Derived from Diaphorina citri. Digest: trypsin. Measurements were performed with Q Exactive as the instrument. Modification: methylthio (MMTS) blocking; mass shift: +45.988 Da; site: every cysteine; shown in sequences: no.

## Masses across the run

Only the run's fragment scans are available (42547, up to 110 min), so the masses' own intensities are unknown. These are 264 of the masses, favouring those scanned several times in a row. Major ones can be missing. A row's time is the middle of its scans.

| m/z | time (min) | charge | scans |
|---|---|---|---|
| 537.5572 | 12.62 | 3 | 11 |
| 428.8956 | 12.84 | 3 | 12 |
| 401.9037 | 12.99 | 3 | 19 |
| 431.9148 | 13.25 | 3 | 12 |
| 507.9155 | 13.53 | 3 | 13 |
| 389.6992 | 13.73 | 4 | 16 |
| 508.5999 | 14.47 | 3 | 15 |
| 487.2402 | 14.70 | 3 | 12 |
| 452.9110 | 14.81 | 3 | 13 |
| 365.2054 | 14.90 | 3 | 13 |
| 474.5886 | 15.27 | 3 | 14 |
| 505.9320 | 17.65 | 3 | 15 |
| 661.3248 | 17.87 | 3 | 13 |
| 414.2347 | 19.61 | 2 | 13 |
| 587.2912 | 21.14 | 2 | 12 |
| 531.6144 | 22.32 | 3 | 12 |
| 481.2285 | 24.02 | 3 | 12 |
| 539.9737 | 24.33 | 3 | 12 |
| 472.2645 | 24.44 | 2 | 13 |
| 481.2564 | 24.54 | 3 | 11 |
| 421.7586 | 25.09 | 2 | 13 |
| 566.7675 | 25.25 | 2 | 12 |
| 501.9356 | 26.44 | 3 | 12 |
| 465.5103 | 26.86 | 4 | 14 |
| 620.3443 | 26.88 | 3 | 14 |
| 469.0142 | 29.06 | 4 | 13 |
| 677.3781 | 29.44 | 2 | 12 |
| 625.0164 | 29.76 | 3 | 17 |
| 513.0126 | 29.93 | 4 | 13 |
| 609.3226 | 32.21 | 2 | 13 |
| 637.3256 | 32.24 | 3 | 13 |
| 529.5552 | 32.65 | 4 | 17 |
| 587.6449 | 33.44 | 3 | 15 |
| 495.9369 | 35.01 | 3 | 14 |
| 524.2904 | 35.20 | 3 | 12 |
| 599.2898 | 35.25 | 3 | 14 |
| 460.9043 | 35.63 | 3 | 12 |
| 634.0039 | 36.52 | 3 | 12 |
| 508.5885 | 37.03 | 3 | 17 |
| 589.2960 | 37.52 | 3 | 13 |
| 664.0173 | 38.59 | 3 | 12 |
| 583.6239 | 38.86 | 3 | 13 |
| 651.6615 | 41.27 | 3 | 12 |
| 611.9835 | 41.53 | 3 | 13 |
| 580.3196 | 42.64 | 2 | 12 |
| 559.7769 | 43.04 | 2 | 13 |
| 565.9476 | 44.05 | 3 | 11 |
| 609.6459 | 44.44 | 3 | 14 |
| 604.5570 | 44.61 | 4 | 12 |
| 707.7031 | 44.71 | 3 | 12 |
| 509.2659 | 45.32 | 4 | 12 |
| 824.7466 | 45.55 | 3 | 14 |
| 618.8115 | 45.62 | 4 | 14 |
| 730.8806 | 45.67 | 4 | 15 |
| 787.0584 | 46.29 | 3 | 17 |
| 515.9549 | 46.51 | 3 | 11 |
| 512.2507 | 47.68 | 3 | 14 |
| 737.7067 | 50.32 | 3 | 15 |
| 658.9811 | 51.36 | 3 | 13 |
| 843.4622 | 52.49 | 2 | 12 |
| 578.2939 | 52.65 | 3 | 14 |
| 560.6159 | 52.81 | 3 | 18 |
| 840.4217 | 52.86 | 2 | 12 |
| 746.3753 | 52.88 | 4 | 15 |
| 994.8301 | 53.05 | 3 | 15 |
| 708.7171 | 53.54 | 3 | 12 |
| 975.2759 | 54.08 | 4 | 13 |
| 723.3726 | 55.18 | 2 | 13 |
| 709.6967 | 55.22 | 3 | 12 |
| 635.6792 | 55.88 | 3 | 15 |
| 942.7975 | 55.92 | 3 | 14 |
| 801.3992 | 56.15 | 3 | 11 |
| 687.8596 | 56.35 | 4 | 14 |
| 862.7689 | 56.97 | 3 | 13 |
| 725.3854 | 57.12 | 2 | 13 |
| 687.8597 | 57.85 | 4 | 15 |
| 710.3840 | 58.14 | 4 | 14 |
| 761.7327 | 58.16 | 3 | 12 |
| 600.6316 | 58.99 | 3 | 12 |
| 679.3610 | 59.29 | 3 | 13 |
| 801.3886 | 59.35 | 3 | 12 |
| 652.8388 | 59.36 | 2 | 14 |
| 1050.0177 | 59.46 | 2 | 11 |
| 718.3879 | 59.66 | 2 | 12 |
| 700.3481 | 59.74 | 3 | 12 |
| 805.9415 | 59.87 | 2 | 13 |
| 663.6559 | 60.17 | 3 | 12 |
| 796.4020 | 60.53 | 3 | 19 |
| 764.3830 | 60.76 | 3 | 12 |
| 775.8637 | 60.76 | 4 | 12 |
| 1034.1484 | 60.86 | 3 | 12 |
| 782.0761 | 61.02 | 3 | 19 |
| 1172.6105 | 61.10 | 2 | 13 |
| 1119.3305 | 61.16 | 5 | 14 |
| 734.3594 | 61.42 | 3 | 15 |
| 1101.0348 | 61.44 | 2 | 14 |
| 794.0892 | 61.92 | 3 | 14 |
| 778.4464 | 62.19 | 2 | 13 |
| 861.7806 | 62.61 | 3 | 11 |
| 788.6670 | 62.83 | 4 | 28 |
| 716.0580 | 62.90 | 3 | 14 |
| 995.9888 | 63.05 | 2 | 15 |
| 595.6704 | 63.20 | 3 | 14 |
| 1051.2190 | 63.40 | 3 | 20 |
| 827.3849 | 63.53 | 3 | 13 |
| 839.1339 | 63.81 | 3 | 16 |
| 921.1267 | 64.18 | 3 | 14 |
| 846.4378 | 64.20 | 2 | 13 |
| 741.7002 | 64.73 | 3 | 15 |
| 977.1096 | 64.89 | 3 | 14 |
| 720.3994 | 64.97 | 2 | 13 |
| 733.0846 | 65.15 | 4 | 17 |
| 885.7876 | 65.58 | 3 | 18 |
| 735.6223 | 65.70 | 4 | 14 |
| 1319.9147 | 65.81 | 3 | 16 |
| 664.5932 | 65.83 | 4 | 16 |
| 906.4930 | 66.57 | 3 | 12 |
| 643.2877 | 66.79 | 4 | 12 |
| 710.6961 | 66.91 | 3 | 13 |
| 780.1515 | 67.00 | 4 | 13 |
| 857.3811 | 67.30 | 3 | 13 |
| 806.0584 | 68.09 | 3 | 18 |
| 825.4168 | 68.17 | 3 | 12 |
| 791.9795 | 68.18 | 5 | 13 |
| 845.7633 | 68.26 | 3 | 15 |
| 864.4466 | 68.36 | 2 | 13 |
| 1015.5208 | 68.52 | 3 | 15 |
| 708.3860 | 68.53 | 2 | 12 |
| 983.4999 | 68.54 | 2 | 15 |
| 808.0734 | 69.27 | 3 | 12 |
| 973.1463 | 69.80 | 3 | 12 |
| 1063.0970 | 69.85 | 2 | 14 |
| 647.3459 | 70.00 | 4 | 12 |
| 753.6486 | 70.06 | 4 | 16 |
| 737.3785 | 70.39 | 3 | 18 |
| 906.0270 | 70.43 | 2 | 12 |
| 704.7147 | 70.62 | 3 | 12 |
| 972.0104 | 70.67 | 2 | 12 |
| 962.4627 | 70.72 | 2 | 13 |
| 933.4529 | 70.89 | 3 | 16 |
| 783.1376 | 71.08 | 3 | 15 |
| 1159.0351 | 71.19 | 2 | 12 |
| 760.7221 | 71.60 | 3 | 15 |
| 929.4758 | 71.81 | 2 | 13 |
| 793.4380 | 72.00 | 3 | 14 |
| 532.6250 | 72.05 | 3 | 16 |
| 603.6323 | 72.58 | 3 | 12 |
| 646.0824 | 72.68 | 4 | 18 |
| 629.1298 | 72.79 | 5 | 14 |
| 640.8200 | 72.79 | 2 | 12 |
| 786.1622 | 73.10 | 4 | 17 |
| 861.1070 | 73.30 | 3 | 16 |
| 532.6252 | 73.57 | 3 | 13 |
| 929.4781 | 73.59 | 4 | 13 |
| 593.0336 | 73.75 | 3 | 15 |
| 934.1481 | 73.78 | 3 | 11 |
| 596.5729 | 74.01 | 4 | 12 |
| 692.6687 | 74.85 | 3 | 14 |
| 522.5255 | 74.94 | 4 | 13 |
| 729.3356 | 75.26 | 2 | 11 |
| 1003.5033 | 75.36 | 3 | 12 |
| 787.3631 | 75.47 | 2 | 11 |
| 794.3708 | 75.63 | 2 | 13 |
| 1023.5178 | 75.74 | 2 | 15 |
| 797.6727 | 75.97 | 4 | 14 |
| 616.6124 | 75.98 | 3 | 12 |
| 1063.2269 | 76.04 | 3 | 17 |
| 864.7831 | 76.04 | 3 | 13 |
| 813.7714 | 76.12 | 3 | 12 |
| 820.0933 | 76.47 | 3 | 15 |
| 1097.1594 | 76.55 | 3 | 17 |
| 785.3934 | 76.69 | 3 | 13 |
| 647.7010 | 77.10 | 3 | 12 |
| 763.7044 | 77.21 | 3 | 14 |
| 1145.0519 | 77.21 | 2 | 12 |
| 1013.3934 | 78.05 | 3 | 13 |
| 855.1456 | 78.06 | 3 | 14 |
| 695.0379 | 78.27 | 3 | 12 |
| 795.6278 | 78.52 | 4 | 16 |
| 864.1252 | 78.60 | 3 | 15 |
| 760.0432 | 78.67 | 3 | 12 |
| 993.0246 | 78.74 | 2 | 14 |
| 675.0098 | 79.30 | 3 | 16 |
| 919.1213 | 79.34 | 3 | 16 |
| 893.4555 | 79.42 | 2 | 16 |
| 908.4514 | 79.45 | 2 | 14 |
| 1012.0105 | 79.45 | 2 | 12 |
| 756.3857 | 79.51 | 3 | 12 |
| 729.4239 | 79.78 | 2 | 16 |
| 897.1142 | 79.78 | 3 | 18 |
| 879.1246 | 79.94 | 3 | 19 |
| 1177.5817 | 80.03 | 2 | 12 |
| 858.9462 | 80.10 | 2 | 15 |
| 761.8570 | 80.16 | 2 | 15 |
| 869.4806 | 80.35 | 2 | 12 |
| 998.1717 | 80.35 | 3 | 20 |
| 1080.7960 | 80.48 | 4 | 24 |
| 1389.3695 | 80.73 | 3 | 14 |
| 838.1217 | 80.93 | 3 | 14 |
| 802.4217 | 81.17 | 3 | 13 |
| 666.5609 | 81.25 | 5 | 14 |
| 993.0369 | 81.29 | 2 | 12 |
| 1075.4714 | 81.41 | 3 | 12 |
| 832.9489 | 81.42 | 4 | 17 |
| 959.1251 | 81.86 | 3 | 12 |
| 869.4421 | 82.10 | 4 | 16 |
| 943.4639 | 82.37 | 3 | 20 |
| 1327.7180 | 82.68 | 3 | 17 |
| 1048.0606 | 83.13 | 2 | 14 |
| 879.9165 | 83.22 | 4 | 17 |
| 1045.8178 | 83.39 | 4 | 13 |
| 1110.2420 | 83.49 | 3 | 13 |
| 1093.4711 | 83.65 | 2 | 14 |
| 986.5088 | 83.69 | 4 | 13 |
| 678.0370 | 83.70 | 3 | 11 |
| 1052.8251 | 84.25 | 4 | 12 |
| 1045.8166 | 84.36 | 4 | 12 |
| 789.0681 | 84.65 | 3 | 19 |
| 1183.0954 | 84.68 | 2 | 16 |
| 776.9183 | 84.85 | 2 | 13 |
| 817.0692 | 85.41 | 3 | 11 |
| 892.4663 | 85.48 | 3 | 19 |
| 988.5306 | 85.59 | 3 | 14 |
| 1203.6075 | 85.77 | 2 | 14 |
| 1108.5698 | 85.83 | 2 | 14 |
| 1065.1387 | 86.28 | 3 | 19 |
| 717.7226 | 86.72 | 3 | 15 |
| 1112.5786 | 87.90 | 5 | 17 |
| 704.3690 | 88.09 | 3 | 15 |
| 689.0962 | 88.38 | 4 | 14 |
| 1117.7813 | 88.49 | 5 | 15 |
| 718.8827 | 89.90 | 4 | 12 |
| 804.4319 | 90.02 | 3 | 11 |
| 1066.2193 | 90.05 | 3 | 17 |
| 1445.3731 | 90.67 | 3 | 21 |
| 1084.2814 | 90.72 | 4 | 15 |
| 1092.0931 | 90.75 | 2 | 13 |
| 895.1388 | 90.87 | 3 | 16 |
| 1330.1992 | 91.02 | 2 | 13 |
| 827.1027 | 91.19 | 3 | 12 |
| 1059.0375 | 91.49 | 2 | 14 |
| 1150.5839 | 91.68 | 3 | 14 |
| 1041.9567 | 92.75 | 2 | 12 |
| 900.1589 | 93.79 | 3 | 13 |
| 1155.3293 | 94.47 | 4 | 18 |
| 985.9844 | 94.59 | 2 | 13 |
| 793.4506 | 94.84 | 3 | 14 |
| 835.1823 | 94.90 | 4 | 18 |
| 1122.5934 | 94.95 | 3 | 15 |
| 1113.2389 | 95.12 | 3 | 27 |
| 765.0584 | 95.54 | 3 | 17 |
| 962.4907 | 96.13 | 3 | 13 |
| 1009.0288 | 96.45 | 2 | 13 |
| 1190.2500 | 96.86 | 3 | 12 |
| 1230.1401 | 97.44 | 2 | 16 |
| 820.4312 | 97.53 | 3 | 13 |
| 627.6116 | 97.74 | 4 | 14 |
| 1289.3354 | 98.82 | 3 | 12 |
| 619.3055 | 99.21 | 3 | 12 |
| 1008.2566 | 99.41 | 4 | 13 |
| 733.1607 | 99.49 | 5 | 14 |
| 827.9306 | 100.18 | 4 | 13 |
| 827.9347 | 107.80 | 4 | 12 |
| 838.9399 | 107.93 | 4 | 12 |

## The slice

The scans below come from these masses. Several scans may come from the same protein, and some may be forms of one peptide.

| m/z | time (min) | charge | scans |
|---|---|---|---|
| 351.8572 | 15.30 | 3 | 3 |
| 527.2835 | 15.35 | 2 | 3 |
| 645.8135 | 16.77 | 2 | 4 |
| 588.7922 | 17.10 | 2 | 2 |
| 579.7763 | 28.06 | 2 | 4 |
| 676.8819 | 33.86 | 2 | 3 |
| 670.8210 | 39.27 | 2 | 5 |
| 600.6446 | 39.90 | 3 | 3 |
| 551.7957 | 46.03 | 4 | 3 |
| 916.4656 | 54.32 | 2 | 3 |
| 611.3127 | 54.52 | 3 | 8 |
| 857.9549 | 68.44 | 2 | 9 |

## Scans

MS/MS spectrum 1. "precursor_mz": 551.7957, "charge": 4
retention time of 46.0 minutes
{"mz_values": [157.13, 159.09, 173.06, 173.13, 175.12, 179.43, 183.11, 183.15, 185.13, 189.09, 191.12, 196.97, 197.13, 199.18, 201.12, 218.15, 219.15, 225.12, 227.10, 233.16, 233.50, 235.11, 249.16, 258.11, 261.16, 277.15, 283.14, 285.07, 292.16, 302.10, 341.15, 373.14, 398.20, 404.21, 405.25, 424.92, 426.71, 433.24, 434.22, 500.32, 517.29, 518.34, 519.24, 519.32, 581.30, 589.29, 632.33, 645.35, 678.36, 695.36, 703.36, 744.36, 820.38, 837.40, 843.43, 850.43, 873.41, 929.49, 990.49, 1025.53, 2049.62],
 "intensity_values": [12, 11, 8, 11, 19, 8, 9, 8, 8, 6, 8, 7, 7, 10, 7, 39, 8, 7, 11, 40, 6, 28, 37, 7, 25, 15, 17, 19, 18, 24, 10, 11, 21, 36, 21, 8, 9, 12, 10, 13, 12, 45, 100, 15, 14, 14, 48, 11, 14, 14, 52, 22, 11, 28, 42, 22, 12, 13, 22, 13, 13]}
Assignment: IYKIPDGKPENVFALN[Deamidated]GEAK, probability 0.99
Source protein: Inorganic pyrophosphatase (LOC103505878, A0A1S3CV85)
Ion assignments: 519.24 = y5; 703.36 = y7; 632.33 = y6; 518.34 = b4; 218.15 = y2; 249.16 = a2; 404.21 = y4; 302.10 = N[Deamidated]GE internal; 850.43 = y8; 405.25 = b3; 398.20 = PDGK internal; 277.15 = b2; 929.49 = b17++; 500.32 = b4-H2O; 373.14 = N[Deamidated]GEA internal; 341.15 = PEN internal; 219.15 = y2 13C; 258.11 = GEA internal; 201.12 = y2-NH3

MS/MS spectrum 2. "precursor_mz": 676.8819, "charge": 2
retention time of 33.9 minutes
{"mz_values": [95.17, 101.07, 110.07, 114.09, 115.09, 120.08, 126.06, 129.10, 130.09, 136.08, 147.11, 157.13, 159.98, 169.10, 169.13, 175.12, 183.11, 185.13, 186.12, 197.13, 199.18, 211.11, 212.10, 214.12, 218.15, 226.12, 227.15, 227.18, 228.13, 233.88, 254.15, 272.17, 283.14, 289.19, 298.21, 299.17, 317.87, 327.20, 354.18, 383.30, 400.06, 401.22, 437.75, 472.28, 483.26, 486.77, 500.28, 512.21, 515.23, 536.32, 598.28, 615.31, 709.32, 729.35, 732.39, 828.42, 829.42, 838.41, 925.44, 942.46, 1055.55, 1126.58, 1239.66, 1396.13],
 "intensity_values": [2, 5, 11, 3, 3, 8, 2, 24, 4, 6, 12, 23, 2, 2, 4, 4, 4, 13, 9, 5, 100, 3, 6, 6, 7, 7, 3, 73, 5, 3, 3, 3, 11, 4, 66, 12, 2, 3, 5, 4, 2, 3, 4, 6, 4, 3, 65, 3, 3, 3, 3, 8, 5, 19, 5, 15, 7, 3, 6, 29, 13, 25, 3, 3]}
Assignment: IIAINVNDPNAAK, probability 0.99
Source protein: Inorganic pyrophosphatase (LOC103505878, A0A1S3CV85)
Ion assignments: 199.18 = a2; 227.18 = b2; 298.21 = b3; 500.28 = y5; 942.46 = y9; 1126.58 = y11; 129.10 = y1-H2O; 157.13 = IA-CO internal; 729.35 = y7; 828.42 = y8; 1055.55 = y10; 185.13 = IA internal; 147.11 = y1; 299.17 = AIN internal; 283.14 = PNA internal; 186.12 = NV-CO internal; 615.31 = y6; 218.15 = y2; 925.44 = y9-NH3; 214.12 = NV internal; 212.10 = PN internal; 354.18 = PNAA internal; 228.13 = IN internal; 289.19 = y3; 130.09 = y1-NH3; 483.26 = y5-NH3; 327.20 = INV internal; 1239.66 = y12; 598.28 = y6-NH3

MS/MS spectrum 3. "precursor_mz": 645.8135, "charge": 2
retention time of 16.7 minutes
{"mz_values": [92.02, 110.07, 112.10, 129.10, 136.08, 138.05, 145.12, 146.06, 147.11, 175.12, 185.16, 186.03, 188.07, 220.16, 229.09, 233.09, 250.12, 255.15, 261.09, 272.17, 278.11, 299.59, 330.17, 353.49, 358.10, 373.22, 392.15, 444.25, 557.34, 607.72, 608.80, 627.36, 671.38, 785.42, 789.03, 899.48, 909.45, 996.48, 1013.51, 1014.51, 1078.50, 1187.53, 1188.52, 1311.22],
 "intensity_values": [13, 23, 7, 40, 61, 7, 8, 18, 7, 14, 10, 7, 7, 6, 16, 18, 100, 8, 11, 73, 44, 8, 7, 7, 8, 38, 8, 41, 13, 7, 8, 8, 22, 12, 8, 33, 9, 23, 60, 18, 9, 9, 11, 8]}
Assignment: NYNNNNLATPR, probability 0.99
Source protein: Uncharacterized protein LOC113469066 (LOC113469066, A0A3Q0J1E2)
Ion assignments: 250.12 = a2; 272.17 = y2; 136.08 = Imm-Y; 1013.51 = y9; 278.11 = b2; 444.25 = y4; 373.22 = y3; 899.48 = y8; 996.48 = y9-NH3; 671.38 = y6; 229.09 = NN internal; 175.12 = y1; 557.34 = y5; 785.42 = y7; 261.09 = b2-NH3; 392.15 = b3; 255.15 = y2-NH3

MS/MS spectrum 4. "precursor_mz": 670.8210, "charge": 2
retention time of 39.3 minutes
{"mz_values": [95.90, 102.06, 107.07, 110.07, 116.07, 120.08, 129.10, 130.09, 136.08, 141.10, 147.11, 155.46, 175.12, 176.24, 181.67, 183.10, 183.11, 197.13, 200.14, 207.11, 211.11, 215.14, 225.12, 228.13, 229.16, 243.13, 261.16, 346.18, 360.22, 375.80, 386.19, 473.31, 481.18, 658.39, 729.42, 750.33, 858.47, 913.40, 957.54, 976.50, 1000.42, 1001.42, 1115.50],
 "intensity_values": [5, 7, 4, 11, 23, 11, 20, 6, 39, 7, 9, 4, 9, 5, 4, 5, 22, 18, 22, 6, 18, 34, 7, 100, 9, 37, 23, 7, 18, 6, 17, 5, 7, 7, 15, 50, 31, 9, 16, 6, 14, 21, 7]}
Assignment: LNISYPATGCQK, probability 0.99
Source protein: Small ribosomal subunit protein eS6 (LOC113466482, A0A3Q0ISX4)
Ion assignments: 228.13 = b2; 750.33 = y7; 136.08 = Imm-Y; 200.14 = a2; 129.10 = y1-H2O; 211.11 = b2-NH3; 1000.42 = y9; 913.40 = y8; 147.11 = y1; 481.18 = y4; 130.09 = y1-NH3

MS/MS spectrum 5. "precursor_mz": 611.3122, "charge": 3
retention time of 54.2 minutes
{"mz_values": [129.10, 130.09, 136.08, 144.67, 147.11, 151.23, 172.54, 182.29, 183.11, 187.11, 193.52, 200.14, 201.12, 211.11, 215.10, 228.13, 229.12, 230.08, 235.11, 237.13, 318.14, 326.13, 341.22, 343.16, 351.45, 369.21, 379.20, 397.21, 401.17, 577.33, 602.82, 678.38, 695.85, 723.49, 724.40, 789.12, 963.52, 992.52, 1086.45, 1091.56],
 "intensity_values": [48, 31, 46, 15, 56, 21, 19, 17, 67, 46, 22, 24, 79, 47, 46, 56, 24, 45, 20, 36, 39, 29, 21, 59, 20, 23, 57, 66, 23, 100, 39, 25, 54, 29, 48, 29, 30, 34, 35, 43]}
Assignment: LNDVADIETHFPGYLK, probability 0.99
Source protein: Inorganic pyrophosphatase (LOC103505878, A0A1S3CV85)
Ion assignments: 577.33 = y5; 201.12 = DI-CO internal; 343.16 = b3; 147.11 = y1; 228.13 = b2; 695.85 = y12++; 129.10 = y1-H2O; 724.40 = y6; 211.11 = b2-NH3; 215.10 = DV internal; 187.11 = DV-CO internal; 136.08 = Imm-Y; 230.08 = ND internal; 1091.56 = y9; 318.14 = PGY internal; 602.82 = y10++; 130.09 = y1-NH3; 326.13 = b3-NH3; 200.14 = a2; 229.12 = DI internal; 401.17 = DVAD internal

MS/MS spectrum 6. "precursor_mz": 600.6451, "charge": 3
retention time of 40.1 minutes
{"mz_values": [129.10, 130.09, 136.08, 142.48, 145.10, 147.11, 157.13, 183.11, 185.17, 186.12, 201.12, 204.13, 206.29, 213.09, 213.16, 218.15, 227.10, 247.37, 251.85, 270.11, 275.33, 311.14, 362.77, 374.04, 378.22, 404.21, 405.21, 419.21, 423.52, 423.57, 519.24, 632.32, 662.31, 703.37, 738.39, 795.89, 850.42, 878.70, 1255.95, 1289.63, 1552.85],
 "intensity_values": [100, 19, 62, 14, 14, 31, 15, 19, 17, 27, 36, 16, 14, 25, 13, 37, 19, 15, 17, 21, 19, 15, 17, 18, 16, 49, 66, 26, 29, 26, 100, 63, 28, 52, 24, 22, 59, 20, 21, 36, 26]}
Compared with scan 1, the neutral mass is about 404.24 Da lighter. Shared peaks include scan 1's y2, y4, y5, y6, y7 and y8.
Assignment: IPDGKPENVFALN[Deamidated]GEAK, probability 0.99
Source protein: Inorganic pyrophosphatase (LOC103505878, A0A1S3CV85)
Ion assignments: 129.10 = y1-H2O; 519.24 = y5; 632.32 = y6; 850.42 = y8; 703.37 = y7; 404.21 = y4; 218.15 = y2; 1289.63 = y12; 201.12 = y2-NH3; 147.11 = y1; 270.11 = PDG internal; 130.09 = y1-NH3

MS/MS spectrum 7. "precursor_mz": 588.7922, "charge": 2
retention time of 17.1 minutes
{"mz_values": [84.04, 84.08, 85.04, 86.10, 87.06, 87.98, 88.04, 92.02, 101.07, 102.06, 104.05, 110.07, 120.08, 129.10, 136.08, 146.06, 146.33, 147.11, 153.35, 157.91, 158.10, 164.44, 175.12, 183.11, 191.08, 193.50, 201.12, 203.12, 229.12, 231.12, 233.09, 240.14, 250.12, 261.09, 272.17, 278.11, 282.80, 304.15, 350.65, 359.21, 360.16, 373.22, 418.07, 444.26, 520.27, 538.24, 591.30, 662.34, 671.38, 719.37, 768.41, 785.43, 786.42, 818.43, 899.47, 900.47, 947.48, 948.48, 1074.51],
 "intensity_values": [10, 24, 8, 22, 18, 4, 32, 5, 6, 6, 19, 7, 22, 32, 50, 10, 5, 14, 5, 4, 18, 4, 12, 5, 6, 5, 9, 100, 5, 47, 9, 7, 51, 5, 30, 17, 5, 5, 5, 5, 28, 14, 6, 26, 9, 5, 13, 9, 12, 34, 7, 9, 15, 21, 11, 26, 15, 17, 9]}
Compared with scan 3, the neutral mass is about 114.04 Da lighter. The peaks in common include scan 3's y1, y2, y3, y4, y6, y7 and y8. Shifted by that mass: that scan's b3 to 278.11 (b2 here).
Assignment: YNNNNLATPR, probability 0.99
Source protein: Uncharacterized protein LOC113469066 (LOC113469066, A0A3Q0J1E2)
Ion assignments: 250.12 = a2; 136.08 = Imm-Y; 272.17 = y2; 444.26 = y4; 86.10 = Imm-L/I; 87.06 = Imm-N; 278.11 = b2; 373.22 = y3; 175.12 = y1; 671.38 = y6; 899.47 = y8; 785.43 = y7; 261.09 = b2-NH3

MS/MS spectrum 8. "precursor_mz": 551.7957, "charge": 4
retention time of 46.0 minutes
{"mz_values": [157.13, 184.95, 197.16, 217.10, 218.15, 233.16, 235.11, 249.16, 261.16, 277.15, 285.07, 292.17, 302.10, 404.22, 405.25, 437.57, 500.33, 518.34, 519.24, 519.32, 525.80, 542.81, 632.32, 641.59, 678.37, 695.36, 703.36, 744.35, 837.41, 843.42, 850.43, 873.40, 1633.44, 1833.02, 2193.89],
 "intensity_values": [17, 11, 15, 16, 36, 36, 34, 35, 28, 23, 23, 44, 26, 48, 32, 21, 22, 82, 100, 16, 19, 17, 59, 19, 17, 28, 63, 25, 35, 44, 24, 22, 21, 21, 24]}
The same precursor as scan 1 and at about the same time. Shared peaks include that scan's b3, b4, y2, y4, y5, y6, y7 and y8.
Assignment: IYKIPDGKPENVFALN[Deamidated]GEAK, probability 0.90
Source protein: Inorganic pyrophosphatase (LOC103505878, A0A1S3CV85)
Ion assignments: 519.24 = y5; 518.34 = b4; 703.36 = y7; 632.32 = y6; 404.22 = y4; 292.17 = YK internal; 218.15 = y2; 249.16 = a2; 405.25 = b3; 302.10 = N[Deamidated]GE internal; 850.43 = y8; 277.15 = b2; 500.33 = b4-H2O

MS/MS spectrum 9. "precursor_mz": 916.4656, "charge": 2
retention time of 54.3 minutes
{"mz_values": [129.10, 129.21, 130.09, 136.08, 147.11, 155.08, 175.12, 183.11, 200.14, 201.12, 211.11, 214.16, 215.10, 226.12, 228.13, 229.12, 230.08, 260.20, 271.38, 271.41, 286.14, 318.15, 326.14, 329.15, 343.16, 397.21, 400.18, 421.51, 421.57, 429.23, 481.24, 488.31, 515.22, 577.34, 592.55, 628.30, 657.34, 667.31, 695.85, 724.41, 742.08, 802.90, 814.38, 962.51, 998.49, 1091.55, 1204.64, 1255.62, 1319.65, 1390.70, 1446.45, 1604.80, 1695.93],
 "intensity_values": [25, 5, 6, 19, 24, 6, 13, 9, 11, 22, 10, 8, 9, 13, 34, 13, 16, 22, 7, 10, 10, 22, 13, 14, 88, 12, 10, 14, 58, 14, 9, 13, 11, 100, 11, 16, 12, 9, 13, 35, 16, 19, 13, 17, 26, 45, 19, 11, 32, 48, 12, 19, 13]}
The same neutral mass as scan 5, at another charge and at about the same time. Shared peaks include that scan's b2, b3, y1, y5, y6, y9 and y12++.
Assignment: LNDVADIETHFPGYLK, probability 0.99
Source protein: Inorganic pyrophosphatase (LOC103505878, A0A1S3CV85)
Ion assignments: 577.34 = y5; 343.16 = b3; 1390.70 = y12; 1091.55 = y9; 724.41 = y6; 228.13 = b2; 1319.65 = y11; 129.10 = y1-H2O; 147.11 = y1; 260.20 = y2; 201.12 = DI-CO internal; 318.15 = PGY internal; 1204.64 = y10; 802.90 = y14++; 136.08 = Imm-Y; 1604.80 = y14; 962.51 = y8; 628.30 = b6; 230.08 = ND internal; 329.15 = NDV internal; 695.85 = y12++; 326.14 = b3-NH3; 229.12 = DI internal; 200.14 = a2; 400.18 = NDVA internal; 211.11 = b2-NH3; 286.14 = DVA internal; 215.10 = DV internal; 481.24 = IETH internal; 130.09 = y1-NH3; 155.08 = PG internal

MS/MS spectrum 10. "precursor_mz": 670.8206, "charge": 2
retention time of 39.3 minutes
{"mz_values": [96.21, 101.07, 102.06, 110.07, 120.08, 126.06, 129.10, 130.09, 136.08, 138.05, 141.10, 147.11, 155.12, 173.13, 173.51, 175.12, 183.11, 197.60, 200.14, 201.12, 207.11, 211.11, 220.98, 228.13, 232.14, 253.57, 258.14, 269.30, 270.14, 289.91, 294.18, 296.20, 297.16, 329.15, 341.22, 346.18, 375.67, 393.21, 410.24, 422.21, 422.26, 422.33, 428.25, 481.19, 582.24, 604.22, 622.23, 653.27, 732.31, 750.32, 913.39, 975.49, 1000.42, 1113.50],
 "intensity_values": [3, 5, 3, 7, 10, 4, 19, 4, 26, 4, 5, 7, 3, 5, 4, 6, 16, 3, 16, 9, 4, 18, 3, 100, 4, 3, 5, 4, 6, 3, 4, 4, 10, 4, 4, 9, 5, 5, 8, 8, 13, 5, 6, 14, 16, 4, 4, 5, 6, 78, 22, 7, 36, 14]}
The same precursor as scan 4 and at about the same time. The peaks in common include scan 4's b2, y1, y4, y7, y8 and y9.
Assignment: LNISYPATGCQK, probability 0.99
Source protein: Small ribosomal subunit protein eS6 (LOC113466482, A0A3Q0ISX4)
Ion assignments: 228.13 = b2; 750.32 = y7; 1000.42 = y9; 136.08 = Imm-Y; 913.39 = y8; 129.10 = y1-H2O; 211.11 = b2-NH3; 200.14 = a2; 183.11 = IS-H2O internal; 582.24 = y5; 1113.50 = y10; 481.19 = y4; 201.12 = IS internal; 410.24 = b4-H2O; 147.11 = y1; 428.25 = b4; 270.14 = PAT internal; 732.31 = y7-H2O; 375.67 = y7++; 653.27 = y6; 101.07 = Imm-Q; 173.13 = IS-CO internal; 258.14 = y2-NH3; 341.22 = b3; 604.22 = PATGCQ internal; 130.09 = y1-NH3

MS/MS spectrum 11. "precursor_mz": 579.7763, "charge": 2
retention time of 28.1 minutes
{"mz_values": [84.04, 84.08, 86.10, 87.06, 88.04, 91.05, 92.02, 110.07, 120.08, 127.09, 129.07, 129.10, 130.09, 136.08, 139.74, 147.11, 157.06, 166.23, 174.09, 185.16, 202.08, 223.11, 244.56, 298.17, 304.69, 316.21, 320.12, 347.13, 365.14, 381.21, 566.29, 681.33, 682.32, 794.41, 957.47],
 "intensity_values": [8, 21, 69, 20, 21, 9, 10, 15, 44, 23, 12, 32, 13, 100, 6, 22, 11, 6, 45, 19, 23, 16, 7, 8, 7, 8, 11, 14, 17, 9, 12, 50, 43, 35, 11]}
Assignment: no reliable match

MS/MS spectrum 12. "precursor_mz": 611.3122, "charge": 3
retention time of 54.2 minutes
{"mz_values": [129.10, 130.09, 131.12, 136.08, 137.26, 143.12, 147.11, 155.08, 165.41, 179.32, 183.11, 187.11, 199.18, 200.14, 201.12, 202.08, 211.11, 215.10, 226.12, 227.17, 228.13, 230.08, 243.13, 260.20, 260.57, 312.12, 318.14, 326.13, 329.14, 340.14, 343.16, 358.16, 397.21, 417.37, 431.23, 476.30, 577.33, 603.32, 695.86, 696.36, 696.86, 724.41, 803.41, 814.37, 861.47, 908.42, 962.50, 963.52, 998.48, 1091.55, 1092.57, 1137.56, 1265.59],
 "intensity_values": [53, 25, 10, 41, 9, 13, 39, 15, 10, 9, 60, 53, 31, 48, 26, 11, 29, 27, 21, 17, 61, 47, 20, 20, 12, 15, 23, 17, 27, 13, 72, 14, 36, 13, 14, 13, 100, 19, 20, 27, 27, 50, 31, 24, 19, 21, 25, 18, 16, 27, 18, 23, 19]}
Same precursor as scan 5 and at about the same time. The peaks in common include that scan's b2, b3, y1, y5, y6, y9 and y12++.
Assignment: LNDVADIETHFPGYLK, probability 0.99
Source protein: Inorganic pyrophosphatase (LOC103505878, A0A1S3CV85)
Ion assignments: 577.33 = y5; 343.16 = b3; 228.13 = b2; 187.11 = DV-CO internal; 129.10 = y1-H2O; 724.41 = y6; 200.14 = a2; 230.08 = ND internal; 136.08 = Imm-Y; 147.11 = y1; 211.11 = b2-NH3; 329.14 = NDV internal; 215.10 = DV internal; 696.86 = y12++ 13C2; 696.36 = y12++ 13C; 1091.55 = y9; 962.50 = y8; 130.09 = y1-NH3; 318.14 = PGY internal; 695.86 = y12++; 260.20 = y2; 243.13 = IE internal; 861.47 = y7; 326.13 = b3-NH3; 155.08 = PG internal; 431.23 = y7++; 202.08 = ND-CO internal

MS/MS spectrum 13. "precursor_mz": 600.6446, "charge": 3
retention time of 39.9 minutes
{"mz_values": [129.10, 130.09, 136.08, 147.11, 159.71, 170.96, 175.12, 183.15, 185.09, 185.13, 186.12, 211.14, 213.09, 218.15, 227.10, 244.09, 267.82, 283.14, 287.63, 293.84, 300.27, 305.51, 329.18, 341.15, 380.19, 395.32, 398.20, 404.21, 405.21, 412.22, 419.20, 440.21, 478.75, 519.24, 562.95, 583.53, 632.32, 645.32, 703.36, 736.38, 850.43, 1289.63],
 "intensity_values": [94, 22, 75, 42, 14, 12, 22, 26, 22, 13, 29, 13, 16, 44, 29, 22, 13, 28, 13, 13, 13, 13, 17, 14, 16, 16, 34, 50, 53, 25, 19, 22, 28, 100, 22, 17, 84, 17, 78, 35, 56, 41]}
The same precursor as scan 6 and at about the same time. The peaks in common include that scan's y1, y2, y4, y5, y6, y7, y8 and y12.
Assignment: IPDGKPENVFALN[Deamidated]GEAK, probability 0.99
Source protein: Inorganic pyrophosphatase (LOC103505878, A0A1S3CV85)
Ion assignments: 519.24 = y5; 129.10 = y1-H2O; 632.32 = y6; 703.36 = y7; 850.43 = y8; 404.21 = y4; 218.15 = y2; 147.11 = y1; 1289.63 = y12; 398.20 = PDGK internal; 186.12 = GK internal; 227.10 = PE internal; 183.15 = a2; 412.22 = GKPE internal; 130.09 = y1-NH3; 185.09 = PD-CO internal; 244.09 = EN internal; 440.21 = PENV internal; 562.95 = y16+++; 329.18 = y3-H2O; 645.32 = y12++; 213.09 = PD internal; 341.15 = PEN internal; 211.14 = b2; 185.13 = AL internal

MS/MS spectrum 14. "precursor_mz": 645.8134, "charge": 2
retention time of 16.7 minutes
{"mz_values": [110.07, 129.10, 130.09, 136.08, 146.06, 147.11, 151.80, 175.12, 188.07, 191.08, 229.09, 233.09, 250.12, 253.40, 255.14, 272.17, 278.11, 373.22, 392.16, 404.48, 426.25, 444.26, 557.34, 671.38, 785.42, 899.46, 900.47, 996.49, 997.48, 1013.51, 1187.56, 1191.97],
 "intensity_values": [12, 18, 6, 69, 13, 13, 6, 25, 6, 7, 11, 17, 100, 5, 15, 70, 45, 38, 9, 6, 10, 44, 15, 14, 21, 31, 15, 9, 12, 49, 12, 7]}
The same precursor as scan 3 and at about the same time. Shared peaks include scan 3's y1, y2, y3, y4, y5, y6, y7 and y9.
Assignment: NYNNNNLATPR, probability 0.99
Source protein: Uncharacterized protein LOC113469066 (LOC113469066, A0A3Q0J1E2)
Ion assignments: 250.12 = a2; 272.17 = y2; 136.08 = Imm-Y; 1013.51 = y9; 278.11 = b2; 444.26 = y4; 373.22 = y3; 899.46 = y8; 175.12 = y1; 785.42 = y7; 557.34 = y5; 255.14 = y2-NH3; 671.38 = y6; 229.09 = NN internal; 426.25 = y4-H2O; 996.49 = y9-NH3; 392.16 = b3

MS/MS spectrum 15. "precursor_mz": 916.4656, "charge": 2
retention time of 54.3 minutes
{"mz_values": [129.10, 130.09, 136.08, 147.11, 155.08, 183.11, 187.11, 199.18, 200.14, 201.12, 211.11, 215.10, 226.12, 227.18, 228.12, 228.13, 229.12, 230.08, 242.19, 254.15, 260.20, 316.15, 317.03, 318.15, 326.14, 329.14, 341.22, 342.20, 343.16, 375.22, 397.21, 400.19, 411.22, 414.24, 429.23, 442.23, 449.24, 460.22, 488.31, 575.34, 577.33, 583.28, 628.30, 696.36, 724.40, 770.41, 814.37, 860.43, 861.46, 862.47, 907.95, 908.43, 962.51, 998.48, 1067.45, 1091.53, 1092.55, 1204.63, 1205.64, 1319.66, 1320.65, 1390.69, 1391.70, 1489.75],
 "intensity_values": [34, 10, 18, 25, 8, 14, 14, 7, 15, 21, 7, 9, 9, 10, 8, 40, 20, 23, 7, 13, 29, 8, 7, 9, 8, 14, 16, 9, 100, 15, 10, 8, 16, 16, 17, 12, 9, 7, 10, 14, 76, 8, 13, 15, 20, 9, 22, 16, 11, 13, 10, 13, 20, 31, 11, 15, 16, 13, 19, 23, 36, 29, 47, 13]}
Same precursor as scan 9 and at about the same time. Recurring here: that scan's y2, y5, y6, y8, y9, y10, y11 and y12.
Assignment: LNDVADIETHFPGYLK, probability 0.99
Source protein: Inorganic pyrophosphatase (LOC103505878, A0A1S3CV85)
Ion assignments: 343.16 = b3; 577.33 = y5; 1391.70 = y12 13C; 228.13 = b2; 1320.65 = y11 13C; 129.10 = y1-H2O; 260.20 = y2; 1390.69 = y12; 147.11 = y1; 1319.66 = y11; 230.08 = ND internal; 201.12 = DI-CO internal; 229.12 = DI internal; 962.51 = y8; 724.40 = y6; 1205.64 = y10 13C; 136.08 = Imm-Y; 414.24 = a4; 200.14 = a2; 1091.53 = y9; 329.14 = NDV internal; 187.11 = DV-CO internal; 628.30 = b6; 1204.63 = y10; 1489.75 = y13; 442.23 = b4; 861.46 = y7; 907.95 = prec-NH3++; 130.09 = y1-NH3; 318.15 = PGY internal; 215.10 = DV internal; 155.08 = PG internal; 326.14 = b3-NH3; 211.11 = b2-NH3; 242.19 = y2-H2O

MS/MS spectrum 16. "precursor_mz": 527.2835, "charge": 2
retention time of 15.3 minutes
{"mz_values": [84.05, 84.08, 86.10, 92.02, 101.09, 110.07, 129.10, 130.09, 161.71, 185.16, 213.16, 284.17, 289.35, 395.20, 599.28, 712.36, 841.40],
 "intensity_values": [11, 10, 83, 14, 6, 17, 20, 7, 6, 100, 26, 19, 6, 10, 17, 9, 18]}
Assignment: LVEIADEHK, probability 0.99
Source protein: Small ribosomal subunit protein eS6 (LOC113466482, A0A3Q0ISX4)
Ion assignments: 185.16 = a2; 86.10 = Imm-L/I; 213.16 = b2; 129.10 = y1-H2O; 284.17 = y2; 841.40 = y7; 110.07 = Imm-H; 599.28 = y5; 84.05 = Imm-E-H2O; 84.08 = Imm-K-NH3; 395.20 = y3-H2O; 712.36 = y6; 130.09 = y1-NH3

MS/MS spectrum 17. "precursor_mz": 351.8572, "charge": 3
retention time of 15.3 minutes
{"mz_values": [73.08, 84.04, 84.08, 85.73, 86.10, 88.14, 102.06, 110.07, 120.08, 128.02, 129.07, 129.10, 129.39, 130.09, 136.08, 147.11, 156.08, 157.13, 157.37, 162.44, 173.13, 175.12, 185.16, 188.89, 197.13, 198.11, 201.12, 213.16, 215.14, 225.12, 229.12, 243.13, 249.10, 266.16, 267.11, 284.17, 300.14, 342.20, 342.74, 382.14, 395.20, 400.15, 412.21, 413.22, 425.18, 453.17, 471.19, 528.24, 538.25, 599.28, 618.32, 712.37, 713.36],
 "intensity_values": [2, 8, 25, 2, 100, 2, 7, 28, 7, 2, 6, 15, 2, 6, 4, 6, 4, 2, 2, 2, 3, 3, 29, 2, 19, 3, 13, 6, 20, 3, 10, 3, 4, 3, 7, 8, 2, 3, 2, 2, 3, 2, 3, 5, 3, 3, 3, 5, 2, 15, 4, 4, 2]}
The same neutral mass as scan 16, in a different charge state and at about the same time. The peaks in common include that scan's b2, y2, y5 and y6.
Assignment: LVEIADEHK, probability 0.99
Source protein: Small ribosomal subunit protein eS6 (LOC113466482, A0A3Q0ISX4)
Ion assignments: 86.10 = Imm-L/I; 185.16 = a2; 110.07 = Imm-H; 84.08 = Imm-K-NH3; 215.14 = EI-CO internal; 599.28 = y5; 129.10 = y1-H2O; 201.12 = VE-CO internal; 229.12 = VE internal; 284.17 = y2; 84.04 = Imm-E-H2O; 267.11 = EH internal; 102.06 = Imm-E; 147.11 = y1; 213.16 = b2; 130.09 = y1-NH3; 528.24 = y4; 413.22 = y3; 249.10 = EH-H2O internal; 712.37 = y6; 266.16 = y2-H2O; 395.20 = y3-H2O; 342.20 = b3; 198.11 = y3-H2O++; 412.21 = y7-H2O++; 225.12 = EI-H2O internal; 243.13 = EI internal; 453.17 = ADEH internal; 382.14 = DEH internal; 300.14 = y5++

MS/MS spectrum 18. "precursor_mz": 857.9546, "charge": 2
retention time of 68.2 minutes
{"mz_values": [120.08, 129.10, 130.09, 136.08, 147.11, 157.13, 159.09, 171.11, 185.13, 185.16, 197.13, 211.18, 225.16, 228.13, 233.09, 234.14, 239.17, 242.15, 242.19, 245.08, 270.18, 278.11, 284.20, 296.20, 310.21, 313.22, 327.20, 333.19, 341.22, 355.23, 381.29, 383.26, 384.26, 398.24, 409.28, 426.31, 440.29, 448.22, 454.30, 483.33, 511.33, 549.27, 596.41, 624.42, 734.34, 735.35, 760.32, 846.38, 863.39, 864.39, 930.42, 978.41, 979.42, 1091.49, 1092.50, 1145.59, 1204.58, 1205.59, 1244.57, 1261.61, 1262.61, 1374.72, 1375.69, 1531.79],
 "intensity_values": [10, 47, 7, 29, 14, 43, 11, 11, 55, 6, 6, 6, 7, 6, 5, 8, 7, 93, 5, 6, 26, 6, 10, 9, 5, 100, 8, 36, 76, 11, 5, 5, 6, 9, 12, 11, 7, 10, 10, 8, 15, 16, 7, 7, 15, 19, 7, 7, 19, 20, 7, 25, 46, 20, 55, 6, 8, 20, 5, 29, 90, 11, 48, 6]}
Assignment: ALGVIGLIDEGQTDWK, probability 0.99
Source protein: Inorganic pyrophosphatase (LOC103505878, A0A1S3CV85)
Ion assignments: 313.22 = a4; 242.15 = b3; 341.22 = b4; 185.13 = b2; 129.10 = y1-H2O; 157.13 = a2; 333.19 = y2; 1261.61 = y11; 270.18 = LGV internal; 978.41 = y8; 864.39 = y7 13C; 863.39 = y7; 549.27 = y4; 734.34 = y6; 511.33 = b6; 147.11 = y1; 159.09 = Imm-W; 171.11 = LG internal; 426.31 = a5; 284.20 = IGL internal; 448.22 = y3; 454.30 = b5; 327.20 = GVIG internal; 483.33 = a6; 1204.58 = y10; 130.09 = y1-NH3; 245.08 = DE internal; 1244.57 = y11-NH3; 383.26 = LGVI internal

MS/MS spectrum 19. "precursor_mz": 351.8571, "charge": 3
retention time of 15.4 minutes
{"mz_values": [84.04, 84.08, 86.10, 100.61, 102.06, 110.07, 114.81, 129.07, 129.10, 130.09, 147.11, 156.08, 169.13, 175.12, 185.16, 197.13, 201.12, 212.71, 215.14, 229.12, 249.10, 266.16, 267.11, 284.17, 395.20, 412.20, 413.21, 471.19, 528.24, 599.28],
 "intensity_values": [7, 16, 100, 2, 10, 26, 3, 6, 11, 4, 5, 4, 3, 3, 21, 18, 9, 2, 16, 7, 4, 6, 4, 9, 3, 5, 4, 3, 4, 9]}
The same precursor as scan 17 and at about the same time. Shared peaks include scan 17's y1, y2, y3, y4 and y5.
Assignment: LVEIADEHK, probability 0.99
Source protein: Small ribosomal subunit protein eS6 (LOC113466482, A0A3Q0ISX4)
Ion assignments: 86.10 = Imm-L/I; 110.07 = Imm-H; 185.16 = a2; 84.08 = Imm-K-NH3; 129.10 = y1-H2O; 102.06 = Imm-E; 599.28 = y5; 201.12 = VE-CO internal; 284.17 = y2; 229.12 = VE internal; 84.04 = Imm-E-H2O; 266.16 = y2-H2O; 147.11 = y1; 412.20 = y7-H2O++; 249.10 = EH-H2O internal; 267.11 = EH internal; 528.24 = y4; 130.09 = y1-NH3; 413.21 = y3; 395.20 = y3-H2O

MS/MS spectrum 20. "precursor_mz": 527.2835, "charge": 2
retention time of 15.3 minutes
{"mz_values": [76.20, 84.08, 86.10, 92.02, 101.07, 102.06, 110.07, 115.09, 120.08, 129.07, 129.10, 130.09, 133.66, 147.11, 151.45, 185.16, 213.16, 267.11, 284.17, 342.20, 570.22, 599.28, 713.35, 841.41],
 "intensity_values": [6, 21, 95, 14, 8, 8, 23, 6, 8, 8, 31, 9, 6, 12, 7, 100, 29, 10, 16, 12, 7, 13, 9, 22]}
Same precursor as scan 16 and at about the same time. Recurring here: that scan's b2, y2, y5 and y7.
Assignment: LVEIADEHK, probability 0.99
Source protein: Small ribosomal subunit protein eS6 (LOC113466482, A0A3Q0ISX4)
Ion assignments: 185.16 = a2; 86.10 = Imm-L/I; 129.10 = y1-H2O; 213.16 = b2; 110.07 = Imm-H; 841.41 = y7; 84.08 = Imm-K-NH3; 284.17 = y2; 599.28 = y5; 147.11 = y1; 342.20 = b3; 267.11 = EH internal; 130.09 = y1-NH3; 102.06 = Imm-E

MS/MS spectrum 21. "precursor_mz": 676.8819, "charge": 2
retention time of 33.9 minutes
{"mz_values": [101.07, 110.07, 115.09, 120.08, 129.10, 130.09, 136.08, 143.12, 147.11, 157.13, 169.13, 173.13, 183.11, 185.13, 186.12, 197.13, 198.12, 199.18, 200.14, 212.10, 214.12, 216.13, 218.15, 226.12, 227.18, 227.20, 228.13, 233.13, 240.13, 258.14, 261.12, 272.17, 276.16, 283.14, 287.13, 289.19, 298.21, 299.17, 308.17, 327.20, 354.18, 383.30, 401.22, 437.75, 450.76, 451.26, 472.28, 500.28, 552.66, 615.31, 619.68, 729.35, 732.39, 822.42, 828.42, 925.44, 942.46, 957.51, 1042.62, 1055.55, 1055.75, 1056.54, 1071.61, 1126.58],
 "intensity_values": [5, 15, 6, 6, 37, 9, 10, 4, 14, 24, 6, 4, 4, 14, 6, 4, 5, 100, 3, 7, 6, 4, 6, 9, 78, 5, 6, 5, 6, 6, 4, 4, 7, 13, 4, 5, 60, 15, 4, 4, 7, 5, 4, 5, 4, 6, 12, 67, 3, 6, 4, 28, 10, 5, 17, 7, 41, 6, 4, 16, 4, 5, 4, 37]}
The same precursor as scan 2 and at about the same time. Shared peaks include that scan's y3, y5, y6, y7, y8, y9, y10 and y11.
Assignment: IIAINVNDPNAAK, probability 0.99
Source protein: Inorganic pyrophosphatase (LOC103505878, A0A1S3CV85)
Ion assignments: 199.18 = a2; 227.18 = b2; 500.28 = y5; 298.21 = b3; 942.46 = y9; 1126.58 = y11; 129.10 = y1-H2O; 729.35 = y7; 157.13 = IA-CO internal; 828.42 = y8; 1055.55 = y10; 299.17 = AIN internal; 185.13 = IA internal; 147.11 = y1; 283.14 = PNA internal; 130.09 = y1-NH3; 212.10 = PN internal; 354.18 = PNAA internal; 925.44 = y9-NH3; 186.12 = NV-CO internal; 214.12 = NV internal; 228.13 = IN internal; 218.15 = y2; 615.31 = y6; 289.19 = y3; 327.20 = INV internal; 200.14 = y2-H2O

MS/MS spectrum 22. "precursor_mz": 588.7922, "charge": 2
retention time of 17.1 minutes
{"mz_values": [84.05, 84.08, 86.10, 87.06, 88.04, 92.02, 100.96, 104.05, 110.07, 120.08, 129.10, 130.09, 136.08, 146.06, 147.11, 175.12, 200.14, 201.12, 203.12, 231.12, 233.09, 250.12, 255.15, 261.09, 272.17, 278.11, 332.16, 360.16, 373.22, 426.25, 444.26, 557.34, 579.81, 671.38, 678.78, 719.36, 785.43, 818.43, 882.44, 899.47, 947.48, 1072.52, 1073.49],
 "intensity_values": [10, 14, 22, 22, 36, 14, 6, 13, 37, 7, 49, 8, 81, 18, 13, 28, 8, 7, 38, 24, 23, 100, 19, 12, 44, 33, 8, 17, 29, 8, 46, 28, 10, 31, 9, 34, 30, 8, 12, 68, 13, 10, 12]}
The same precursor as scan 7 and at about the same time. The peaks in common include scan 7's b2, y1, y2, y3, y4, y6, y7 and y8.
Assignment: YNNNNLATPR, probability 0.99
Source protein: Uncharacterized protein LOC113469066 (LOC113469066, A0A3Q0J1E2)
Ion assignments: 250.12 = a2; 136.08 = Imm-Y; 899.47 = y8; 444.26 = y4; 272.17 = y2; 278.11 = b2; 671.38 = y6; 785.43 = y7; 373.22 = y3; 175.12 = y1; 557.34 = y5; 86.10 = Imm-L/I; 87.06 = Imm-N; 255.15 = y2-NH3; 261.09 = b2-NH3; 882.44 = y8-NH3; 426.25 = y4-H2O

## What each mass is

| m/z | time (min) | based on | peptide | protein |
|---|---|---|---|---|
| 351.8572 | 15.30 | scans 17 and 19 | LVEIADEHK | Small ribosomal subunit protein eS6 (A0A3Q0ISX4) |
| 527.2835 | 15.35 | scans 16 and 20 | LVEIADEHK | Small ribosomal subunit protein eS6 (A0A3Q0ISX4) |
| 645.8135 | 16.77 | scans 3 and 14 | NYNNNNLATPR | Uncharacterized protein LOC113469066 (A0A3Q0J1E2) |
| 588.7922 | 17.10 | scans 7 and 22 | YNNNNLATPR | Uncharacterized protein LOC113469066 (A0A3Q0J1E2) |
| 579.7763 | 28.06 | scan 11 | unknown | - |
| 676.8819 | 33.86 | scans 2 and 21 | IIAINVNDPNAAK | Inorganic pyrophosphatase (A0A1S3CV85) |
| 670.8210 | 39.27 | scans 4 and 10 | LNISYPATGCQK | Small ribosomal subunit protein eS6 (A0A3Q0ISX4) |
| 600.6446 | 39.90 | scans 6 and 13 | IPDGKPENVFALN[Deamidated]GEAK | Inorganic pyrophosphatase (A0A1S3CV85) |
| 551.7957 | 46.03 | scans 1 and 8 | IYKIPDGKPENVFALN[Deamidated]GEAK | Inorganic pyrophosphatase (A0A1S3CV85) |
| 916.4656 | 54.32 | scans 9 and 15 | LNDVADIETHFPGYLK | Inorganic pyrophosphatase (A0A1S3CV85) |
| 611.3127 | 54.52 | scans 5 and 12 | LNDVADIETHFPGYLK | Inorganic pyrophosphatase (A0A1S3CV85) |
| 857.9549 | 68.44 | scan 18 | ALGVIGLIDEGQTDWK | Inorganic pyrophosphatase (A0A1S3CV85) |

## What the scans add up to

- Scans 1, 2, 5, 6, 8, 9, 12, 13, 15, 18 and 21: 5 peptides of Inorganic pyrophosphatase (LOC103505878, A0A1S3CV85). These scans cover residues 173-217 and 225-244 of its 270 residues.
- Scans 3, 7, 14 and 22: 2 peptides of Uncharacterized protein LOC113469066 (LOC113469066, A0A3Q0J1E2). These scans cover residues 56-66 of its 106 residues.
- Scans 4, 10, 16, 17, 19 and 20: 2 peptides of Small ribosomal subunit protein eS6 (LOC113466482, A0A3Q0ISX4). These scans cover residues 3-23 of its 80 residues.